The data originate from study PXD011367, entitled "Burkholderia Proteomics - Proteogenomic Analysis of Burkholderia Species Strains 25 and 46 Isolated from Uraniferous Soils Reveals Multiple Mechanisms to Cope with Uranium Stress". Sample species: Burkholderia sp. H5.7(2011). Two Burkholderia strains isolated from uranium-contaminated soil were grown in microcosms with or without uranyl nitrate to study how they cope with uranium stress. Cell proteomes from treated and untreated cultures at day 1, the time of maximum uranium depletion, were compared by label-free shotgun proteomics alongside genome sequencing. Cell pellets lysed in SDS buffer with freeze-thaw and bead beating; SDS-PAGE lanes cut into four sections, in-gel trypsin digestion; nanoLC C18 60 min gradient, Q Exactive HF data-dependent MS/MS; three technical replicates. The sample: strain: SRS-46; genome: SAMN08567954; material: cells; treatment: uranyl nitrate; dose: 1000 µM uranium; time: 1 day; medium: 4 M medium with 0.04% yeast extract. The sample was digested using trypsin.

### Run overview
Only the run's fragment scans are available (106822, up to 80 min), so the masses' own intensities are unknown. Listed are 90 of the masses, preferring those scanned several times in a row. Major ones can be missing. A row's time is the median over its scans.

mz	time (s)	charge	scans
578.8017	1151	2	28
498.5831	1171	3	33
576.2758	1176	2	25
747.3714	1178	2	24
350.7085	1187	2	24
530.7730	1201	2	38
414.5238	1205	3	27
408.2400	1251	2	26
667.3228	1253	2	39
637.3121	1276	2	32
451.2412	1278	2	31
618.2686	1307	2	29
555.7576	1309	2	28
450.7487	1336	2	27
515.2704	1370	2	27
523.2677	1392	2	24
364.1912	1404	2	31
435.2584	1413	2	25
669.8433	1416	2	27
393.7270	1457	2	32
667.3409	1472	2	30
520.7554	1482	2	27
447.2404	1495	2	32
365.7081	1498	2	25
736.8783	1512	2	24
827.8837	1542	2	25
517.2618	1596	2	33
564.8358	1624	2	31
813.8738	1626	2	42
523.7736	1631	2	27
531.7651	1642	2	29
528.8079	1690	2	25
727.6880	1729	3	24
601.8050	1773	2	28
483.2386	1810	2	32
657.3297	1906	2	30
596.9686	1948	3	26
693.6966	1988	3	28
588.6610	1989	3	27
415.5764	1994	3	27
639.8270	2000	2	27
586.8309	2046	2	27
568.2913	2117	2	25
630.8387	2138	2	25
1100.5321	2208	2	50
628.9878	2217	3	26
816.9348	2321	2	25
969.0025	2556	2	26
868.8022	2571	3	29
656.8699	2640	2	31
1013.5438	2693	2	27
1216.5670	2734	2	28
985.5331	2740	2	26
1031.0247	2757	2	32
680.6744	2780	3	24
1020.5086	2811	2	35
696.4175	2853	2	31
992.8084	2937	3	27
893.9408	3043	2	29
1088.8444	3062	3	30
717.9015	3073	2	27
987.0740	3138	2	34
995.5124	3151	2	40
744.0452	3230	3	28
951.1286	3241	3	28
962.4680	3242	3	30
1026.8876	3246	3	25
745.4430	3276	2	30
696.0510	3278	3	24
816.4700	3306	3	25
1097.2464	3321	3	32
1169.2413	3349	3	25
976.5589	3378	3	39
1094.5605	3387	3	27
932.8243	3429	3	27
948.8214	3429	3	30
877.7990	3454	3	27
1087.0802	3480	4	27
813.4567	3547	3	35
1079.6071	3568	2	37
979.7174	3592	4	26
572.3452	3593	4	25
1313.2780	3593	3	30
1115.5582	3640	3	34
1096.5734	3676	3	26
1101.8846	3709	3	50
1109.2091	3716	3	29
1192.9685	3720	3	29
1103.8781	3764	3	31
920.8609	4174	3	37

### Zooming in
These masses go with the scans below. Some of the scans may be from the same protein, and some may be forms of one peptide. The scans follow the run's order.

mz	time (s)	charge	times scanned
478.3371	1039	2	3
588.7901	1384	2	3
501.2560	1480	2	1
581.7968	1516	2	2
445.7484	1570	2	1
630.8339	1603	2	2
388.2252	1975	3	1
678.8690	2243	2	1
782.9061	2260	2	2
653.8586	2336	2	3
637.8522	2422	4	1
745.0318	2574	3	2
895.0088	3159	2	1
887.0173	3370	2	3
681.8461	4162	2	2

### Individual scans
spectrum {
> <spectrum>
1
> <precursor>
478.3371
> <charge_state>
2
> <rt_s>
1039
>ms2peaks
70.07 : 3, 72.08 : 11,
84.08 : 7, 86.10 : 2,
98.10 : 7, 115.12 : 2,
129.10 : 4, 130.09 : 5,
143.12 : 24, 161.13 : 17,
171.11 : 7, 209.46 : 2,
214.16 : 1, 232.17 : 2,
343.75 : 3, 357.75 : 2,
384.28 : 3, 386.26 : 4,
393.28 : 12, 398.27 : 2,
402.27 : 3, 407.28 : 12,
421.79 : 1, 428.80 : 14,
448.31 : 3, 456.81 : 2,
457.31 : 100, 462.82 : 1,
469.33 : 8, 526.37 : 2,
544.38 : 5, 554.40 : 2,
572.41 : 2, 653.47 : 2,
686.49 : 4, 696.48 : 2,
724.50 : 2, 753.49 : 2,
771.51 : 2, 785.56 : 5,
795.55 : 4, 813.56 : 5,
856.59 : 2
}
Assignment: no peptide assigned

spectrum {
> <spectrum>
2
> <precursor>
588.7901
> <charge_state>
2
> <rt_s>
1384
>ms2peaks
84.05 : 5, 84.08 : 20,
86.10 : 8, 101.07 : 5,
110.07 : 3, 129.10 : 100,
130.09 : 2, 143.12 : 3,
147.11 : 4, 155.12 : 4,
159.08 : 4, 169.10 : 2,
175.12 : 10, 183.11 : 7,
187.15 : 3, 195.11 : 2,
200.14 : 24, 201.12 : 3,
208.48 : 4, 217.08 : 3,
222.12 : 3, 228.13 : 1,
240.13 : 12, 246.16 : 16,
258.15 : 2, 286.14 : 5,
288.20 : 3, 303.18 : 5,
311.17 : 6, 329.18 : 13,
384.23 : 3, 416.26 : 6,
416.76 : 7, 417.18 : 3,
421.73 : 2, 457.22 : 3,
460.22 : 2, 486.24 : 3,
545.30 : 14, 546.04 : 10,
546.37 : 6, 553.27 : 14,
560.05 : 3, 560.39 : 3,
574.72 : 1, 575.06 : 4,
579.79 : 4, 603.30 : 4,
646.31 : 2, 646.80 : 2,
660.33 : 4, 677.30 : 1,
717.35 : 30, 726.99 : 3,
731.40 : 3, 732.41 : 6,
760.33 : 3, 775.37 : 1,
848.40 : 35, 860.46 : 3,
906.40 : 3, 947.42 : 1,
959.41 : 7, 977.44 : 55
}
Assignment: AKEMGDELGRA
Confidence: secure, 99%
From: a variant or close relative of Pyrroline-5-carboxylate reductase (proC, A0A124L8H0, Burkholderia ubonensis)
Fragment matches: y2+ (246.16); y3+ (303.18); y4+ (416.26); y6+ (660.33); y7+ (717.35); y8+ (848.40); y9+ (977.44); y10++ (553.27); b2+ (200.14); b3+ (329.18); b4+ (460.22); b2-NH3+ (183.11); b3-H2O+ (311.17); prec-H2O++ (579.79); int(KE-H2O) (240.13); int(KE) (258.15); Imm-E-H2O (84.05); Imm-K-NH3 (84.08); Imm-L/I (86.10)

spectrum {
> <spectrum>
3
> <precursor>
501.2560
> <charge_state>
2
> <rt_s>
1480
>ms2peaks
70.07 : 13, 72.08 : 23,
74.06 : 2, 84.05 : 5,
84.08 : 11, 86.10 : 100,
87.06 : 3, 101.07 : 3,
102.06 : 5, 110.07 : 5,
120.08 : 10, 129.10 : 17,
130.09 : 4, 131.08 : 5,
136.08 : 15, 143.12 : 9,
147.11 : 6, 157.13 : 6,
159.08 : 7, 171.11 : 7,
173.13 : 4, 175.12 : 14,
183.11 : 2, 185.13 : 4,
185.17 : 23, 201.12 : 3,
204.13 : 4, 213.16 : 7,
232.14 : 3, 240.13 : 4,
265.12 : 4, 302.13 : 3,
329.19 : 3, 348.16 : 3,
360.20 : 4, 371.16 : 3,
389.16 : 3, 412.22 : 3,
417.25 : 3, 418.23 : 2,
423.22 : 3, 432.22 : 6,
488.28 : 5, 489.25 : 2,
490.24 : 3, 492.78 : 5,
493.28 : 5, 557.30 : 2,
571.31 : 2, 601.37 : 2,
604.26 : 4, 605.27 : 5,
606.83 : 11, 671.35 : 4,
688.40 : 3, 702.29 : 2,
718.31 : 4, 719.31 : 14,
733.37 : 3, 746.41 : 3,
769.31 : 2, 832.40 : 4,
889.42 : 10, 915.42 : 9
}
Assignment: LGLNDEQGR
Confidence: secure, 99%
From: Pyrroline-5-carboxylate reductase (proC, A0A124L8H0, Burkholderia ubonensis)
Fragment matches: y1+ (175.12); y2+ (232.14); y3+ (360.20); y4+ (489.25); y5+ (604.26); y6+ (718.31); b2+ (171.11); a2+ (143.12); Imm-E-H2O (84.05); Imm-L/I (86.10); Imm-N (87.06); Imm-Q (101.07); Imm-E (102.06)

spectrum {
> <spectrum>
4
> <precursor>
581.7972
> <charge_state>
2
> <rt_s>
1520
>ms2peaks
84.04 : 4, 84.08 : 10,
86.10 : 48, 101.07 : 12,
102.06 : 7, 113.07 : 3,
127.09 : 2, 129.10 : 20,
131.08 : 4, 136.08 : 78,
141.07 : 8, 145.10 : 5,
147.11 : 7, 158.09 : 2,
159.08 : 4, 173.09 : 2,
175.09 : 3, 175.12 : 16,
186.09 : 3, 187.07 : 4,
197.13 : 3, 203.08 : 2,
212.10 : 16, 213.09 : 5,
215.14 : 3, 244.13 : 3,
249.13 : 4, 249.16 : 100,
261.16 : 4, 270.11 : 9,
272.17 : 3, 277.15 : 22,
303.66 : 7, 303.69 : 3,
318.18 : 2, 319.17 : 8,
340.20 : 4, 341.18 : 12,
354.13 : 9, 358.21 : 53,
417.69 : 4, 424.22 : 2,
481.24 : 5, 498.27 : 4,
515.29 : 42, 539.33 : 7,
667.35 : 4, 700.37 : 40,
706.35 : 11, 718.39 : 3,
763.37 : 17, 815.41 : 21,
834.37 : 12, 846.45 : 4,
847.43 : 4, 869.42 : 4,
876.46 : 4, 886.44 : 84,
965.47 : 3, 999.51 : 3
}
Assignment: YIADGQPVGSR
Confidence: secure, 99%
From: Heat-inducible transcription repressor HrcA (hrcA, A0A0J5XDH9, Burkholderia cepacia)
Fragment matches: y1+ (175.12); y3+ (319.17); y5+ (515.29); y7+ (700.37); y8+ (815.41); y9+ (886.44); b2+ (277.15); y1-NH3+ (158.09); y5-NH3+ (498.27); y9-NH3+ (869.42); a2+ (249.16); int(AD-CO) (159.08); int(GQ) (186.09); int(AD) (187.07); int(PV) (197.13); int(VGS) (244.13); int(PVGS) (341.18); Imm-Q-NH3 (84.04); Imm-L/I (86.10); Imm-Q (101.07); Imm-Y (136.08)

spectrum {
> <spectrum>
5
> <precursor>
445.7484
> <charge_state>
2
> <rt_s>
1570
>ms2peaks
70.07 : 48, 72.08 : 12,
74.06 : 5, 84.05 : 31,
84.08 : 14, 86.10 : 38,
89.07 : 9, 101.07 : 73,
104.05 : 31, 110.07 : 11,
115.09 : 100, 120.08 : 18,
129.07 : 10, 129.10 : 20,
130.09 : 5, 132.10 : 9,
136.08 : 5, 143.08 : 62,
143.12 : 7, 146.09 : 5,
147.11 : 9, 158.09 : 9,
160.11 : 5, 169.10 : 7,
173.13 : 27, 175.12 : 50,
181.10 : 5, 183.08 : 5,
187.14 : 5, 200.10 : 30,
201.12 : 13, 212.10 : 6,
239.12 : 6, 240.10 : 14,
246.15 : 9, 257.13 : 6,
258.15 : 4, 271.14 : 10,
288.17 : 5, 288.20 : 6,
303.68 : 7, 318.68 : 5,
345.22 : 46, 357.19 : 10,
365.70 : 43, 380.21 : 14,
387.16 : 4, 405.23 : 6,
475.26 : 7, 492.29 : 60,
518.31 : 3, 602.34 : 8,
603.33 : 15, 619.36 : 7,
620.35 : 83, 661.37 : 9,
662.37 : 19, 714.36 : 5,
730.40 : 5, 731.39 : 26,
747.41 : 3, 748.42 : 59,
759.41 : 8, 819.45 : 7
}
Assignment: AAQQFGIR
Confidence: secure, 99%
From: Pyrroline-5-carboxylate reductase (proC, A0A124L8H0, Burkholderia ubonensis)
Fragment matches: y1+ (175.12); y2+ (288.20); y3+ (345.22); y4+ (492.29); y5+ (620.35); y6+ (748.42); y7+ (819.45); b2+ (143.08); b3+ (271.14); y1-NH3+ (158.09); y4-NH3+ (475.26); y5-NH3+ (603.33); y6-NH3+ (731.39); a2+ (115.09); int(AQ) (200.10); int(QQ) (257.13); Imm-Q-NH3 (84.05); Imm-L/I (86.10); Imm-Q (101.07); Imm-F (120.08)

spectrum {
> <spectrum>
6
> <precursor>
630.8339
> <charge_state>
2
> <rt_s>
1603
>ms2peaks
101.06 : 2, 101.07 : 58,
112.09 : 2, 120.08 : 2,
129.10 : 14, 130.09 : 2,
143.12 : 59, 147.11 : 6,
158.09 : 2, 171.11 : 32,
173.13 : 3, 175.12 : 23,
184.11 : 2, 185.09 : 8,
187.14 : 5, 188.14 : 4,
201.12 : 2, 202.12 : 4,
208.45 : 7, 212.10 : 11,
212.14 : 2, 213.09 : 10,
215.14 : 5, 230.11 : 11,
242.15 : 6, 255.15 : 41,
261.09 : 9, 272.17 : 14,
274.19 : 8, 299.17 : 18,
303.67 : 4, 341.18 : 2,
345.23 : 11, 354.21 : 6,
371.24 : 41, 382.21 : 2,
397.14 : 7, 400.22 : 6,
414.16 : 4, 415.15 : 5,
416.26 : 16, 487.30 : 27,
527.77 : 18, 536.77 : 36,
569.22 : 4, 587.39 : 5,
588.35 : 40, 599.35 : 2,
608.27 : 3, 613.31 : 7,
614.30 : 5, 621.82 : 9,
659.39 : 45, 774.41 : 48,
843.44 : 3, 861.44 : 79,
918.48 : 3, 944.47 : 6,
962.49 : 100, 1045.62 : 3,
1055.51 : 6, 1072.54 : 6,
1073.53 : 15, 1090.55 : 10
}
Assignment: GLQTSDATAAAVR
Confidence: secure, 99%
From: 3-hydroxybutyryl-CoA dehydrogenase (WK53_30115, A0AAW3NAF5, Burkholderia ubonensis)
Fragment matches: y1+ (175.12); y2+ (274.19); y3+ (345.23); y4+ (416.26); y5+ (487.30); y6+ (588.35); y7+ (659.39); y8+ (774.41); y9+ (861.44); y10+ (962.49); y11+ (1090.55); b2+ (171.11); b3+ (299.17); b4+ (400.22); y1-NH3+ (158.09); y9-H2O+ (843.44); y10-H2O+ (944.47); y11-H2O+ (1072.54); y11-NH3+ (1073.53); y11-H2O++ (536.77); b4-H2O+ (382.21); a2+ (143.12); prec-H2O++ (621.82); int(QT-CO) (202.12); int(QT-H2O) (212.10); int(QT) (230.11); int(LQ) (242.15); Imm-Q (101.07); Imm-R-NH3 (112.09)

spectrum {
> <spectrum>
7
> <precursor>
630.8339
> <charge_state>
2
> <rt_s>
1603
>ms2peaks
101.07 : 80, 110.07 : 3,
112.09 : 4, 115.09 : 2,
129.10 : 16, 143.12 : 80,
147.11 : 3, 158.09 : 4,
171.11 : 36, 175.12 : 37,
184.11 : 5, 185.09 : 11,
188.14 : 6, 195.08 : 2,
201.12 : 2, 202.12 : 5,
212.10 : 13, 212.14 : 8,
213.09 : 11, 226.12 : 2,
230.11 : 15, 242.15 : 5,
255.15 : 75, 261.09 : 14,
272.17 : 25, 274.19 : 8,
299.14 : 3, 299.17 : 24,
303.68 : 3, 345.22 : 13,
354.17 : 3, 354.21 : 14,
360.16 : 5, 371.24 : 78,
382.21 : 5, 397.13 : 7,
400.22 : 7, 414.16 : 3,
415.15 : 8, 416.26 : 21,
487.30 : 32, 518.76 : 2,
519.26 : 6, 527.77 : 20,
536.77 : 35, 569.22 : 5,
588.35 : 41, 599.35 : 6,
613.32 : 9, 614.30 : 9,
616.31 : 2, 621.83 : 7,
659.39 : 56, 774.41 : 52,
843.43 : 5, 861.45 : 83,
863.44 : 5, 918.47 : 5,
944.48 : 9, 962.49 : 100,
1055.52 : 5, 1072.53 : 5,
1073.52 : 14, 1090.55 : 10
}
Same precursor as scan 6 and at about the same time. The peaks in common include scan 6's y4+, y5+, y6+, y7+, y8+, y9+, y10+ and y11+.
Assignment: GLQTSDATAAAVR
Confidence: secure, 99%
From: 3-hydroxybutyryl-CoA dehydrogenase (WK53_30115, A0AAW3NAF5, Burkholderia ubonensis)
Fragment matches: y1+ (175.12); y2+ (274.19); y3+ (345.22); y4+ (416.26); y5+ (487.30); y6+ (588.35); y7+ (659.39); y8+ (774.41); y9+ (861.45); y10+ (962.49); y11+ (1090.55); b2+ (171.11); b3+ (299.17); b4+ (400.22); y1-NH3+ (158.09); y9-H2O+ (843.43); y10-H2O+ (944.48); y11-H2O+ (1072.53); y11-NH3+ (1073.52); y11-H2O++ (536.77); b4-H2O+ (382.21); a2+ (143.12); prec-H2O++ (621.83); int(QT-CO) (202.12); int(QT-H2O) (212.10); int(QT) (230.11); int(LQ) (242.15); Imm-Q (101.07); Imm-R-NH3 (112.09)

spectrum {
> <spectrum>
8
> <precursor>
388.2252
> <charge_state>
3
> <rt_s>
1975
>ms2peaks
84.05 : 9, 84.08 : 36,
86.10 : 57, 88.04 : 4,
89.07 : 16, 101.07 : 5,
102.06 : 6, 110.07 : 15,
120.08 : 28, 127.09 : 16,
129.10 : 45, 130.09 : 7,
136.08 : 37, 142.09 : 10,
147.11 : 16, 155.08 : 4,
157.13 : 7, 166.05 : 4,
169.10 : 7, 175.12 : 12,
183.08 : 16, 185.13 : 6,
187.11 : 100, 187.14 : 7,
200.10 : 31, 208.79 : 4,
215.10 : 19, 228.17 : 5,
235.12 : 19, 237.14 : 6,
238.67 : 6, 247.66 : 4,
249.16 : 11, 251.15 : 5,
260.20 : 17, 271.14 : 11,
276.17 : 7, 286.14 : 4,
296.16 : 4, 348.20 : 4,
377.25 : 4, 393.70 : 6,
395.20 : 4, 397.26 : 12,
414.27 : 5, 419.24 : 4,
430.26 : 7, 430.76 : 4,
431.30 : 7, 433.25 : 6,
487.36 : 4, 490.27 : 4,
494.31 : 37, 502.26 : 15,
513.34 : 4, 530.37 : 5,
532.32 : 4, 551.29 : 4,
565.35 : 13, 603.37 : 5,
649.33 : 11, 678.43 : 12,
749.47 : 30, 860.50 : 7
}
Assignment: DVAQALAPHLK
Confidence: secure, 99%
From: Pyrroline-5-carboxylate reductase (proC, A0A124L8H0, Burkholderia ubonensis)
Fragment matches: y1+ (147.11); y2+ (260.20); y3+ (397.26); y4+ (494.31); y4++ (247.66); y5+ (565.35); y6+ (678.43); y7+ (749.47); b2+ (215.10); b3+ (286.14); y1-H2O+ (129.10); y1-NH3+ (130.09); y8-NH3+ (860.50); y8-NH3++ (430.76); a1+ (88.04); a2+ (187.11); int(AL-CO) (157.13); int(AP) (169.10); int(AL) (185.13); int(AQ) (200.10); int(PH) (235.12); int(HL) (251.15); int(AQA) (271.14); int(PHL) (348.20); int(LAPH) (419.24); Imm-Q-NH3 (84.05); Imm-K-NH3 (84.08); Imm-L/I (86.10); Imm-Q (101.07); Imm-H (110.07)

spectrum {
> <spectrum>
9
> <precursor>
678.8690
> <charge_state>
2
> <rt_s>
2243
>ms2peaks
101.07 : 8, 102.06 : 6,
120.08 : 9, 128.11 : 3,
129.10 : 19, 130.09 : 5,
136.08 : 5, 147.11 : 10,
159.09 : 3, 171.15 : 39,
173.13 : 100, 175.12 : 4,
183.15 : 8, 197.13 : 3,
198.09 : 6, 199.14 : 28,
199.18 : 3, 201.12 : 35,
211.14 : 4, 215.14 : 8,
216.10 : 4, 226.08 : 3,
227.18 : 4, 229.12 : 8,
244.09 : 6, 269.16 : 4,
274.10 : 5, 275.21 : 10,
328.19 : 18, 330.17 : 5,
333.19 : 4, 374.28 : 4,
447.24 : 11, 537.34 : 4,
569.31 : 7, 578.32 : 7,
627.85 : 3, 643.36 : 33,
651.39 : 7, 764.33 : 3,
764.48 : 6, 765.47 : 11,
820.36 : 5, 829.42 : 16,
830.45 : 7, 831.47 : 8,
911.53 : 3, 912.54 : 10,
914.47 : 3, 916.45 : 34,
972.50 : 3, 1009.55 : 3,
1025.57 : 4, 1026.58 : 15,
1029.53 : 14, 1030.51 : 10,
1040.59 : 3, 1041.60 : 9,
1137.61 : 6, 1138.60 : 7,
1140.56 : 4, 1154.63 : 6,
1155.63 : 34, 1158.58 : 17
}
Assignment: VVELSGEPVGGWK
Confidence: probable, 90%
From: 2-keto-4-pentenoate hydratase (WT26_27560, A0A1B4Q0F6, Burkholderia cepacia)
Fragment matches: y1+ (147.11); y2+ (333.19); y4+ (447.24); y6+ (643.36); y8+ (829.42); y9+ (916.45); y10+ (1029.53); y11+ (1158.58); b2+ (199.14); b3+ (328.19); y1-H2O+ (129.10); y1-NH3+ (130.09); y11-H2O+ (1140.56); a2+ (171.15); int(SGE) (274.10); Imm-E (102.06); Imm-W (159.09)
Probably co-isolated: TVENFLNYVKK, 2+, precursor 677.88. Ions: b2+ (201.12); y2+ (275.21); b3+ (330.17); y3+ (374.28); y4+ (537.34); y5+ (651.39); y9+ (1154.63)

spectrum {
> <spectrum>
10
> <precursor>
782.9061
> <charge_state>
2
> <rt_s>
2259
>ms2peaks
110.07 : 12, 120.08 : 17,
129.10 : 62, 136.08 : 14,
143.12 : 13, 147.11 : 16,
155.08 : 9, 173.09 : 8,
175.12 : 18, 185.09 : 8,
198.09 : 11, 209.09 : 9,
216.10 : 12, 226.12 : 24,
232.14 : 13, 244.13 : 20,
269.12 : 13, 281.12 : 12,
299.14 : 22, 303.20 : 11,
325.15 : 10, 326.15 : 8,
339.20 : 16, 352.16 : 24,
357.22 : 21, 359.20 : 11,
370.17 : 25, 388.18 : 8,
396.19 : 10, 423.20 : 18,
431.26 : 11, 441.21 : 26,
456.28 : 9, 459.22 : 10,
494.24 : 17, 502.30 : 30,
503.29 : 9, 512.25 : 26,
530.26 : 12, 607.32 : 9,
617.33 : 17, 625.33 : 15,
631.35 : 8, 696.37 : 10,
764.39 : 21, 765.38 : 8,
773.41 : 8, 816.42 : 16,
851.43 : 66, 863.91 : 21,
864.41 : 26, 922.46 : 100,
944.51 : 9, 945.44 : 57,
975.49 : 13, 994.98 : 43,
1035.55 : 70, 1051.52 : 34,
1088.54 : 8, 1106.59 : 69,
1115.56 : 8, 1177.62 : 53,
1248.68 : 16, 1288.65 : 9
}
Assignment: GGTTAAALASFDAQGVK
Confidence: secure, 99%
From: Pyrroline-5-carboxylate reductase (proC, A0A124L8H0, Burkholderia ubonensis)
Fragment matches: y1+ (147.11); y3+ (303.20); y4+ (431.26); y5+ (502.30); y6+ (617.33); y7+ (764.39); y8+ (851.43); y9+ (922.46); y10+ (1035.55); y11+ (1106.59); y12+ (1177.62); b3+ (216.10); b5+ (388.18); b6+ (459.22); b7+ (530.26); y1-H2O+ (129.10); b3-H2O+ (198.09); b4-H2O+ (299.14); b5-H2O+ (370.17); b6-H2O+ (441.21); b7-H2O+ (512.25); b8-H2O+ (625.33); b9-H2O+ (696.37); int(TA-H2O) (155.08); int(TA) (173.09); int(TAA-H2O) (226.12); int(TAA) (244.13); Imm-F (120.08)

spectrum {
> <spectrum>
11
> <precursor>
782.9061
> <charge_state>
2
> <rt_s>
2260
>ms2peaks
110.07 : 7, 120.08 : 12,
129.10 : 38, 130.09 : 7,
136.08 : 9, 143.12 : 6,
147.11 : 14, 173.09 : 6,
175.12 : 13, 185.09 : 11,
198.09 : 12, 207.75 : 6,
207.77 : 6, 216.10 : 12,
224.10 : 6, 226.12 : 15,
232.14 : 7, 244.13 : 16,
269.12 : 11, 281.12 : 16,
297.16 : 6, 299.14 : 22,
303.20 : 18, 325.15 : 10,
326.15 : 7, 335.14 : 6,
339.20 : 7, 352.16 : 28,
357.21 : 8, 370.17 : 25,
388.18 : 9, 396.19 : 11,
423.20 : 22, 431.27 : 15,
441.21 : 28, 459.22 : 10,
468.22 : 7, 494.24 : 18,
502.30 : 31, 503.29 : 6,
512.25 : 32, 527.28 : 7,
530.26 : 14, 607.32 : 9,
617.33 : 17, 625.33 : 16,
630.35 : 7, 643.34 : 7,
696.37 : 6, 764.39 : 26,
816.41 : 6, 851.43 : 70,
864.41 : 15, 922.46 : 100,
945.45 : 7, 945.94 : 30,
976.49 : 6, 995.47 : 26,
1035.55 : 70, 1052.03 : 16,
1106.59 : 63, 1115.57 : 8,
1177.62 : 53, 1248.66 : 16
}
Same precursor as scan 10 and at about the same time. Shared peaks include that scan's y5+, y6+, y7+, y8+, y9+, y10+, y11+ and y12+.
Assignment: GGTTAAALASFDAQGVK
Confidence: secure, 99%
From: Pyrroline-5-carboxylate reductase (proC, A0A124L8H0, Burkholderia ubonensis)
Fragment matches: y1+ (147.11); y3+ (303.20); y4+ (431.27); y5+ (502.30); y6+ (617.33); y7+ (764.39); y8+ (851.43); y9+ (922.46); y10+ (1035.55); y11+ (1106.59); y12+ (1177.62); y13+ (1248.66); b3+ (216.10); b5+ (388.18); b6+ (459.22); b7+ (530.26); b8+ (643.34); y1-H2O+ (129.10); y1-NH3+ (130.09); b3-H2O+ (198.09); b4-H2O+ (299.14); b5-H2O+ (370.17); b6-H2O+ (441.21); b7-H2O+ (512.25); b8-H2O+ (625.33); b9-H2O+ (696.37); int(TA) (173.09); int(TAA-H2O) (226.12); int(TAA) (244.13); Imm-F (120.08)

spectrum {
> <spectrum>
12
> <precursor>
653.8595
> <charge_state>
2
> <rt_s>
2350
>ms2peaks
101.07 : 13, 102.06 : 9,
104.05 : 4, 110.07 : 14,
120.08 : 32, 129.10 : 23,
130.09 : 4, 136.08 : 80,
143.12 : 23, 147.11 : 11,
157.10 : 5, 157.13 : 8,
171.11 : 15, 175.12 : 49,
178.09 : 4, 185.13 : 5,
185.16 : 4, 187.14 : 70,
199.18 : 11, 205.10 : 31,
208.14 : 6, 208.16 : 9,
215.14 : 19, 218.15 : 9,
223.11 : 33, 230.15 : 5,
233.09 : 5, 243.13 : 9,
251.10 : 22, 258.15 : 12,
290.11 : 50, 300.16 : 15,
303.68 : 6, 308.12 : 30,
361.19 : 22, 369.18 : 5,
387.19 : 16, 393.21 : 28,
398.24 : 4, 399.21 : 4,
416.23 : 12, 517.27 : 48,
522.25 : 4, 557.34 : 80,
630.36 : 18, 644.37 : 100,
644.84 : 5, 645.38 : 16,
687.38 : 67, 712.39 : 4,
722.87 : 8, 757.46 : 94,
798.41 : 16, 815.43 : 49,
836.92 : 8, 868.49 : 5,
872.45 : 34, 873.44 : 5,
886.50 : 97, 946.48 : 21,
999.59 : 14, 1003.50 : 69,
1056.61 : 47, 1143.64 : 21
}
Assignment: YSGLELSPATIR
Confidence: probable, 90%
From: Heat-inducible transcription repressor HrcA (hrcA, A0A0J5XDH9, Burkholderia cepacia)
Fragment matches: y1+ (175.12); y5+ (557.34); y6+ (644.37); y7+ (757.46); y8+ (886.50); y9+ (999.59); y10+ (1056.61); y11+ (1143.64); b2+ (251.10); b3+ (308.12); y8-H2O+ (868.49); b2-H2O+ (233.09); b3-H2O+ (290.11); a2+ (223.11); int(GL-CO) (143.12); int(GL) (171.11); int(TI-CO) (187.14); int(TI) (215.14); int(LE) (243.13); int(SGL) (258.15); int(GLE) (300.16); int(SGLE) (387.19); Imm-E (102.06); Imm-Y (136.08)

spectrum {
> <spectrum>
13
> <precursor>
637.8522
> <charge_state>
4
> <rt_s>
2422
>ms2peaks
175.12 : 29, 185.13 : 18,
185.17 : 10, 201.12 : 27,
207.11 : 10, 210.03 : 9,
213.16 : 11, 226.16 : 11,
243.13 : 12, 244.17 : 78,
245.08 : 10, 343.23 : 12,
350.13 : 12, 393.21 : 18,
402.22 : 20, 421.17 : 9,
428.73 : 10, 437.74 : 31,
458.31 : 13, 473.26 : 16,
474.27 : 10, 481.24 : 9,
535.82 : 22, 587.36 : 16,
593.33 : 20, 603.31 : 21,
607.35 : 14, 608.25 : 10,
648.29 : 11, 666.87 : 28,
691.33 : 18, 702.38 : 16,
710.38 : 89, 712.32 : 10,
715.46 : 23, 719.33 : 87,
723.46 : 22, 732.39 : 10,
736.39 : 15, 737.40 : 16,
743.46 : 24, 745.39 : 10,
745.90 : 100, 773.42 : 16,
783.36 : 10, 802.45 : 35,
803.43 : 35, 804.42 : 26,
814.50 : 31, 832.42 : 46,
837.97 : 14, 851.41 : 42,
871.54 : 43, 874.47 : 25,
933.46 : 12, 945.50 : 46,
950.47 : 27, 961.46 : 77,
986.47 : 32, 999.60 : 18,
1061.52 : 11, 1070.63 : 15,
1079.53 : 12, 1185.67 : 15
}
Assignment: VTSKGGTTAAALASFDAQGVKEAIVR
Confidence: secure, 99%
From: Pyrroline-5-carboxylate reductase (proC, A0A124L8H0, Burkholderia ubonensis)
Fragment matches: y1+ (175.12); y4+ (458.31); y5+ (587.36); y6+ (715.46); y8+ (871.54); y9+ (999.60); y10+ (1070.63); y10++ (535.82); y11+ (1185.67); y11++ (593.33); y12++ (666.87); y13++ (710.38); y14++ (745.90); y15++ (802.45); y16++ (837.97); b2+ (201.12); b8+ (732.39); b9+ (803.43); b9++ (402.22); b10+ (874.47); b10++ (437.74); b11+ (945.50); b11++ (473.26); b9-H2O++ (393.21); b10-H2O++ (428.73); int(AL) (185.13); int(IV-CO) (185.17); int(IV) (213.16); int(SFD) (350.13); int(ASFD) (421.17)

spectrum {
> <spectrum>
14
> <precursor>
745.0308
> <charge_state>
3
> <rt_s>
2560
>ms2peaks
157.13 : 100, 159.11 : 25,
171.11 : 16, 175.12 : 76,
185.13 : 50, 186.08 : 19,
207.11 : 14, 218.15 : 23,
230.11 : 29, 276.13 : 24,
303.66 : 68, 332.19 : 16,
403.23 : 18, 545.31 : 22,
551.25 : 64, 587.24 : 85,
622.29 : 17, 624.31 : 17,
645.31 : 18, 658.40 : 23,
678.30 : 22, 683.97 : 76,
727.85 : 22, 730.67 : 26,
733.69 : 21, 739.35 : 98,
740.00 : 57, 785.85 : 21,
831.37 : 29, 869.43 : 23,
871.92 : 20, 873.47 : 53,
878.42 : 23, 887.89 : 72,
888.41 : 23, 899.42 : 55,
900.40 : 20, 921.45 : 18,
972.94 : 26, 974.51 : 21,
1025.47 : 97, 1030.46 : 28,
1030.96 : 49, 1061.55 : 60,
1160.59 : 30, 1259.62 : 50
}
Assignment: unassigned

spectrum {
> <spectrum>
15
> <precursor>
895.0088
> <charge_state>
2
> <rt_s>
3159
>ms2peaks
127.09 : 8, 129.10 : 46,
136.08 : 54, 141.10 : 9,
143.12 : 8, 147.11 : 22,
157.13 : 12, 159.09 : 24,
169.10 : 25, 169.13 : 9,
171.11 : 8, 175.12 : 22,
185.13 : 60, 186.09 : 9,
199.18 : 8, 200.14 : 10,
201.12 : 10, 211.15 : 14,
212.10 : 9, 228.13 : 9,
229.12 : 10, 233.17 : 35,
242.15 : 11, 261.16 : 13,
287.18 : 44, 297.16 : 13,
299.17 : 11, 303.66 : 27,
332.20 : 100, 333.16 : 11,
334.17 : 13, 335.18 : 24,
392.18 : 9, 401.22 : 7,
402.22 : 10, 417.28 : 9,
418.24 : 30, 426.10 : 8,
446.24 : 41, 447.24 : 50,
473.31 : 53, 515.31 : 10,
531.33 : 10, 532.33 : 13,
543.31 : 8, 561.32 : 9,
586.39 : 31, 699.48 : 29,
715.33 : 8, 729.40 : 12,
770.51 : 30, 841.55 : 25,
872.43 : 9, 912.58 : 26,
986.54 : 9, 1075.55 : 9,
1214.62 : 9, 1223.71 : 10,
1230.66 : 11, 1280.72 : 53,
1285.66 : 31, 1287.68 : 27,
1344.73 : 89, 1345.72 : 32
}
Assignment: IAFIGGGNM[+15.9949]AAALIGGLVK
Confidence: secure, 99%
From: Pyrroline-5-carboxylate reductase (proC, A0A124L8H0, Burkholderia ubonensis)
Fragment matches: y1+ (147.11); y5+ (473.31); y6+ (586.39); y7+ (699.48); y8+ (770.51); y9+ (841.55); y10+ (912.58); y15+ (1344.73); y16++ (729.40); b2+ (185.13); b3+ (332.20); y1-H2O+ (129.10); y14-CH4SO+ (1223.71); y15-CH4SO+ (1280.72); a2+ (157.13); int(IGG) (228.13)

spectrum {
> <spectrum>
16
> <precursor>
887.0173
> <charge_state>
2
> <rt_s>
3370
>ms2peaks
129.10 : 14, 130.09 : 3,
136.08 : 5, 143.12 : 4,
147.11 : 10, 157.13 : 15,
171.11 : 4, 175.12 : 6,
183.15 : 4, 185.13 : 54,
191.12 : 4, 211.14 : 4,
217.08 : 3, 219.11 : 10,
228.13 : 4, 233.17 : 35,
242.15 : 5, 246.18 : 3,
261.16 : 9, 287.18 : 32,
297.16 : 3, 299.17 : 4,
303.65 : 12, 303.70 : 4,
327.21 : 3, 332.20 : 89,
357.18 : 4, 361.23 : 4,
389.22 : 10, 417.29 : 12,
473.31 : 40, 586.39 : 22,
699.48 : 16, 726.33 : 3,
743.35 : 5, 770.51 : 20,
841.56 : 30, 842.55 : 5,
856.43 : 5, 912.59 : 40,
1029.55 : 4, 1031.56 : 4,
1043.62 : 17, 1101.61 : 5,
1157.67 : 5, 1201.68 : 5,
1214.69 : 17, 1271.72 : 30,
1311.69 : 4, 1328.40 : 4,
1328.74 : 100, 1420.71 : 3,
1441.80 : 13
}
Compared with scan 15, this peptide measures about 15.98 Da lighter. The peaks in common include scan 15's b3+, y1+, y5+, y6+, y7+, y8+, y9+ and y10+. Moved by the same mass: scan 15's y15+ to 1328.74.
Assignment: IAFIGGGNMAAALIGGLVK
Confidence: probable, 90%
From: Pyrroline-5-carboxylate reductase (proC, A0A124L8H0, Burkholderia ubonensis)
Fragment matches: y1+ (147.11); y2+ (246.18); y5+ (473.31); y6+ (586.39); y7+ (699.48); y8+ (770.51); y9+ (841.56); y10+ (912.59); y11+ (1043.62); y12+ (1157.67); y13+ (1214.69); y14+ (1271.72); y15+ (1328.74); b2+ (185.13); b3+ (332.20); y1-H2O+ (129.10); y1-NH3+ (130.09); a2+ (157.13); int(IG-CO) (143.12); int(IG) (171.11); int(AF-CO) (191.12); int(AF) (219.11); int(IGG) (228.13); int(FI-CO) (233.17); int(FI) (261.16); int(AAAL) (327.21); int(AFIG) (389.22)

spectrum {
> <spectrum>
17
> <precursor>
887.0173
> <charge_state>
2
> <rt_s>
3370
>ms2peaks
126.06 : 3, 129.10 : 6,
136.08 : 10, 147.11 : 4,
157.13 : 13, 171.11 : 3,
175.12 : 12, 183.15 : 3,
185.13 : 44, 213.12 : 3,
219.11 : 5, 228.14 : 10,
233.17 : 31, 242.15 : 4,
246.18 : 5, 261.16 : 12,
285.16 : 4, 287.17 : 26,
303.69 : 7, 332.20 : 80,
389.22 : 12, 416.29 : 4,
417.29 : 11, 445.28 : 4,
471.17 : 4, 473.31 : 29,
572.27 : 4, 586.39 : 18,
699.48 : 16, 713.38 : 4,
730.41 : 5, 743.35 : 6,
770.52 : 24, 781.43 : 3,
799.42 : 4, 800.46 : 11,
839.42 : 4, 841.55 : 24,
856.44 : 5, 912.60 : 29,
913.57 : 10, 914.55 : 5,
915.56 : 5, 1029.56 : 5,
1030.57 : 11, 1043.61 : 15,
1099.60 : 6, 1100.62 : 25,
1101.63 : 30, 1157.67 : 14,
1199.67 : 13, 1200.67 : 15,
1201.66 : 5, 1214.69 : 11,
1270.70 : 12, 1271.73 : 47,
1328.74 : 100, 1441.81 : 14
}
The same precursor as scan 16 and at about the same time. Shared peaks include scan 16's y8+, y9+, y10+, y11+, y12+, y13+, y14+ and y15+.
Assignment: IAFIGGGNMAAALIGGLVK
Confidence: probable, 90%
From: Pyrroline-5-carboxylate reductase (proC, A0A124L8H0, Burkholderia ubonensis)
Fragment matches: y1+ (147.11); y2+ (246.18); y4+ (416.29); y5+ (473.31); y6+ (586.39); y7+ (699.48); y8+ (770.52); y9+ (841.55); y10+ (912.60); y11+ (1043.61); y12+ (1157.67); y13+ (1214.69); y14+ (1271.73); y15+ (1328.74); y16+ (1441.81); b2+ (185.13); b3+ (332.20); b4+ (445.28); y1-H2O+ (129.10); a2+ (157.13); a4+ (417.29); int(IG) (171.11); int(AF) (219.11); int(IGG) (228.14); int(FI-CO) (233.17); int(FI) (261.16); int(IGGG) (285.16); int(AFIG) (389.22)

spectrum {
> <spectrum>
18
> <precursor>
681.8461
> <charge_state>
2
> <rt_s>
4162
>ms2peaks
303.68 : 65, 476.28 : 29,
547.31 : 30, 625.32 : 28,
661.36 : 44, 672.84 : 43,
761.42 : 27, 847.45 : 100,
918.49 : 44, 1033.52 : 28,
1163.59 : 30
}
Assignment: ESIDASVNATLSR
Confidence: secure, 99%
From: Ysc84 actin-binding domain-containing protein (WK57_25485, A0AA40R3D1, Burkholderia ubonensis)
Fragment matches: y4+ (476.28); y5+ (547.31); y6+ (661.36); y8+ (847.45); y9+ (918.49); y10+ (1033.52); prec-H2O++ (672.84)

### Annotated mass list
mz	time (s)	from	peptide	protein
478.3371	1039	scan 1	no label	-
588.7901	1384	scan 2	AKEMGDELGRA	a variant or close relative of proC
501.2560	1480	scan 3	LGLNDEQGR	proC
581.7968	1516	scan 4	YIADGQPVGSR	hrcA
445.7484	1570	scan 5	AAQQFGIR	proC
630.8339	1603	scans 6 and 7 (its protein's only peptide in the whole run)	GLQTSDATAAAVR	3-hydroxybutyryl-CoA dehydrogenase (A0AAW3NAF5) (rests on one peptide)
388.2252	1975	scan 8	DVAQALAPHLK	proC
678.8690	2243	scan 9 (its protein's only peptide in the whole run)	VVELSGEPVGGWK	2-keto-4-pentenoate hydratase (A0A1B4Q0F6) (rests on one peptide)
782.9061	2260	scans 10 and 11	GGTTAAALASFDAQGVK	proC
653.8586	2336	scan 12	YSGLELSPATIR	hrcA
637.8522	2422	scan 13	VTSKGGTTAAALASFDAQGVKEAIVR	proC
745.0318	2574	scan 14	no label	-
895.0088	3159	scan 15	IAFIGGGNM[+15.9949]AAALIGGLVK	proC
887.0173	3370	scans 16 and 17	IAFIGGGNMAAALIGGLVK	proC
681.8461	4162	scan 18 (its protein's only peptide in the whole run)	ESIDASVNATLSR	Ysc84 actin-binding domain-containing protein (A0AA40R3D1) (rests on one peptide)

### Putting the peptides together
- Scans 2, 3, 5, 8, 10, 11, 13, 15, 16 and 17: 7 peptides of Pyrroline-5-carboxylate reductase (proC, A0A124L8H0, Burkholderia ubonensis) or of its close relatives.
- Scans 4 and 12: 2 peptides of Heat-inducible transcription repressor HrcA (hrcA, A0A0J5XDH9, Burkholderia cepacia). These scans cover residues 17-27 and 32-43 of its 340 residues.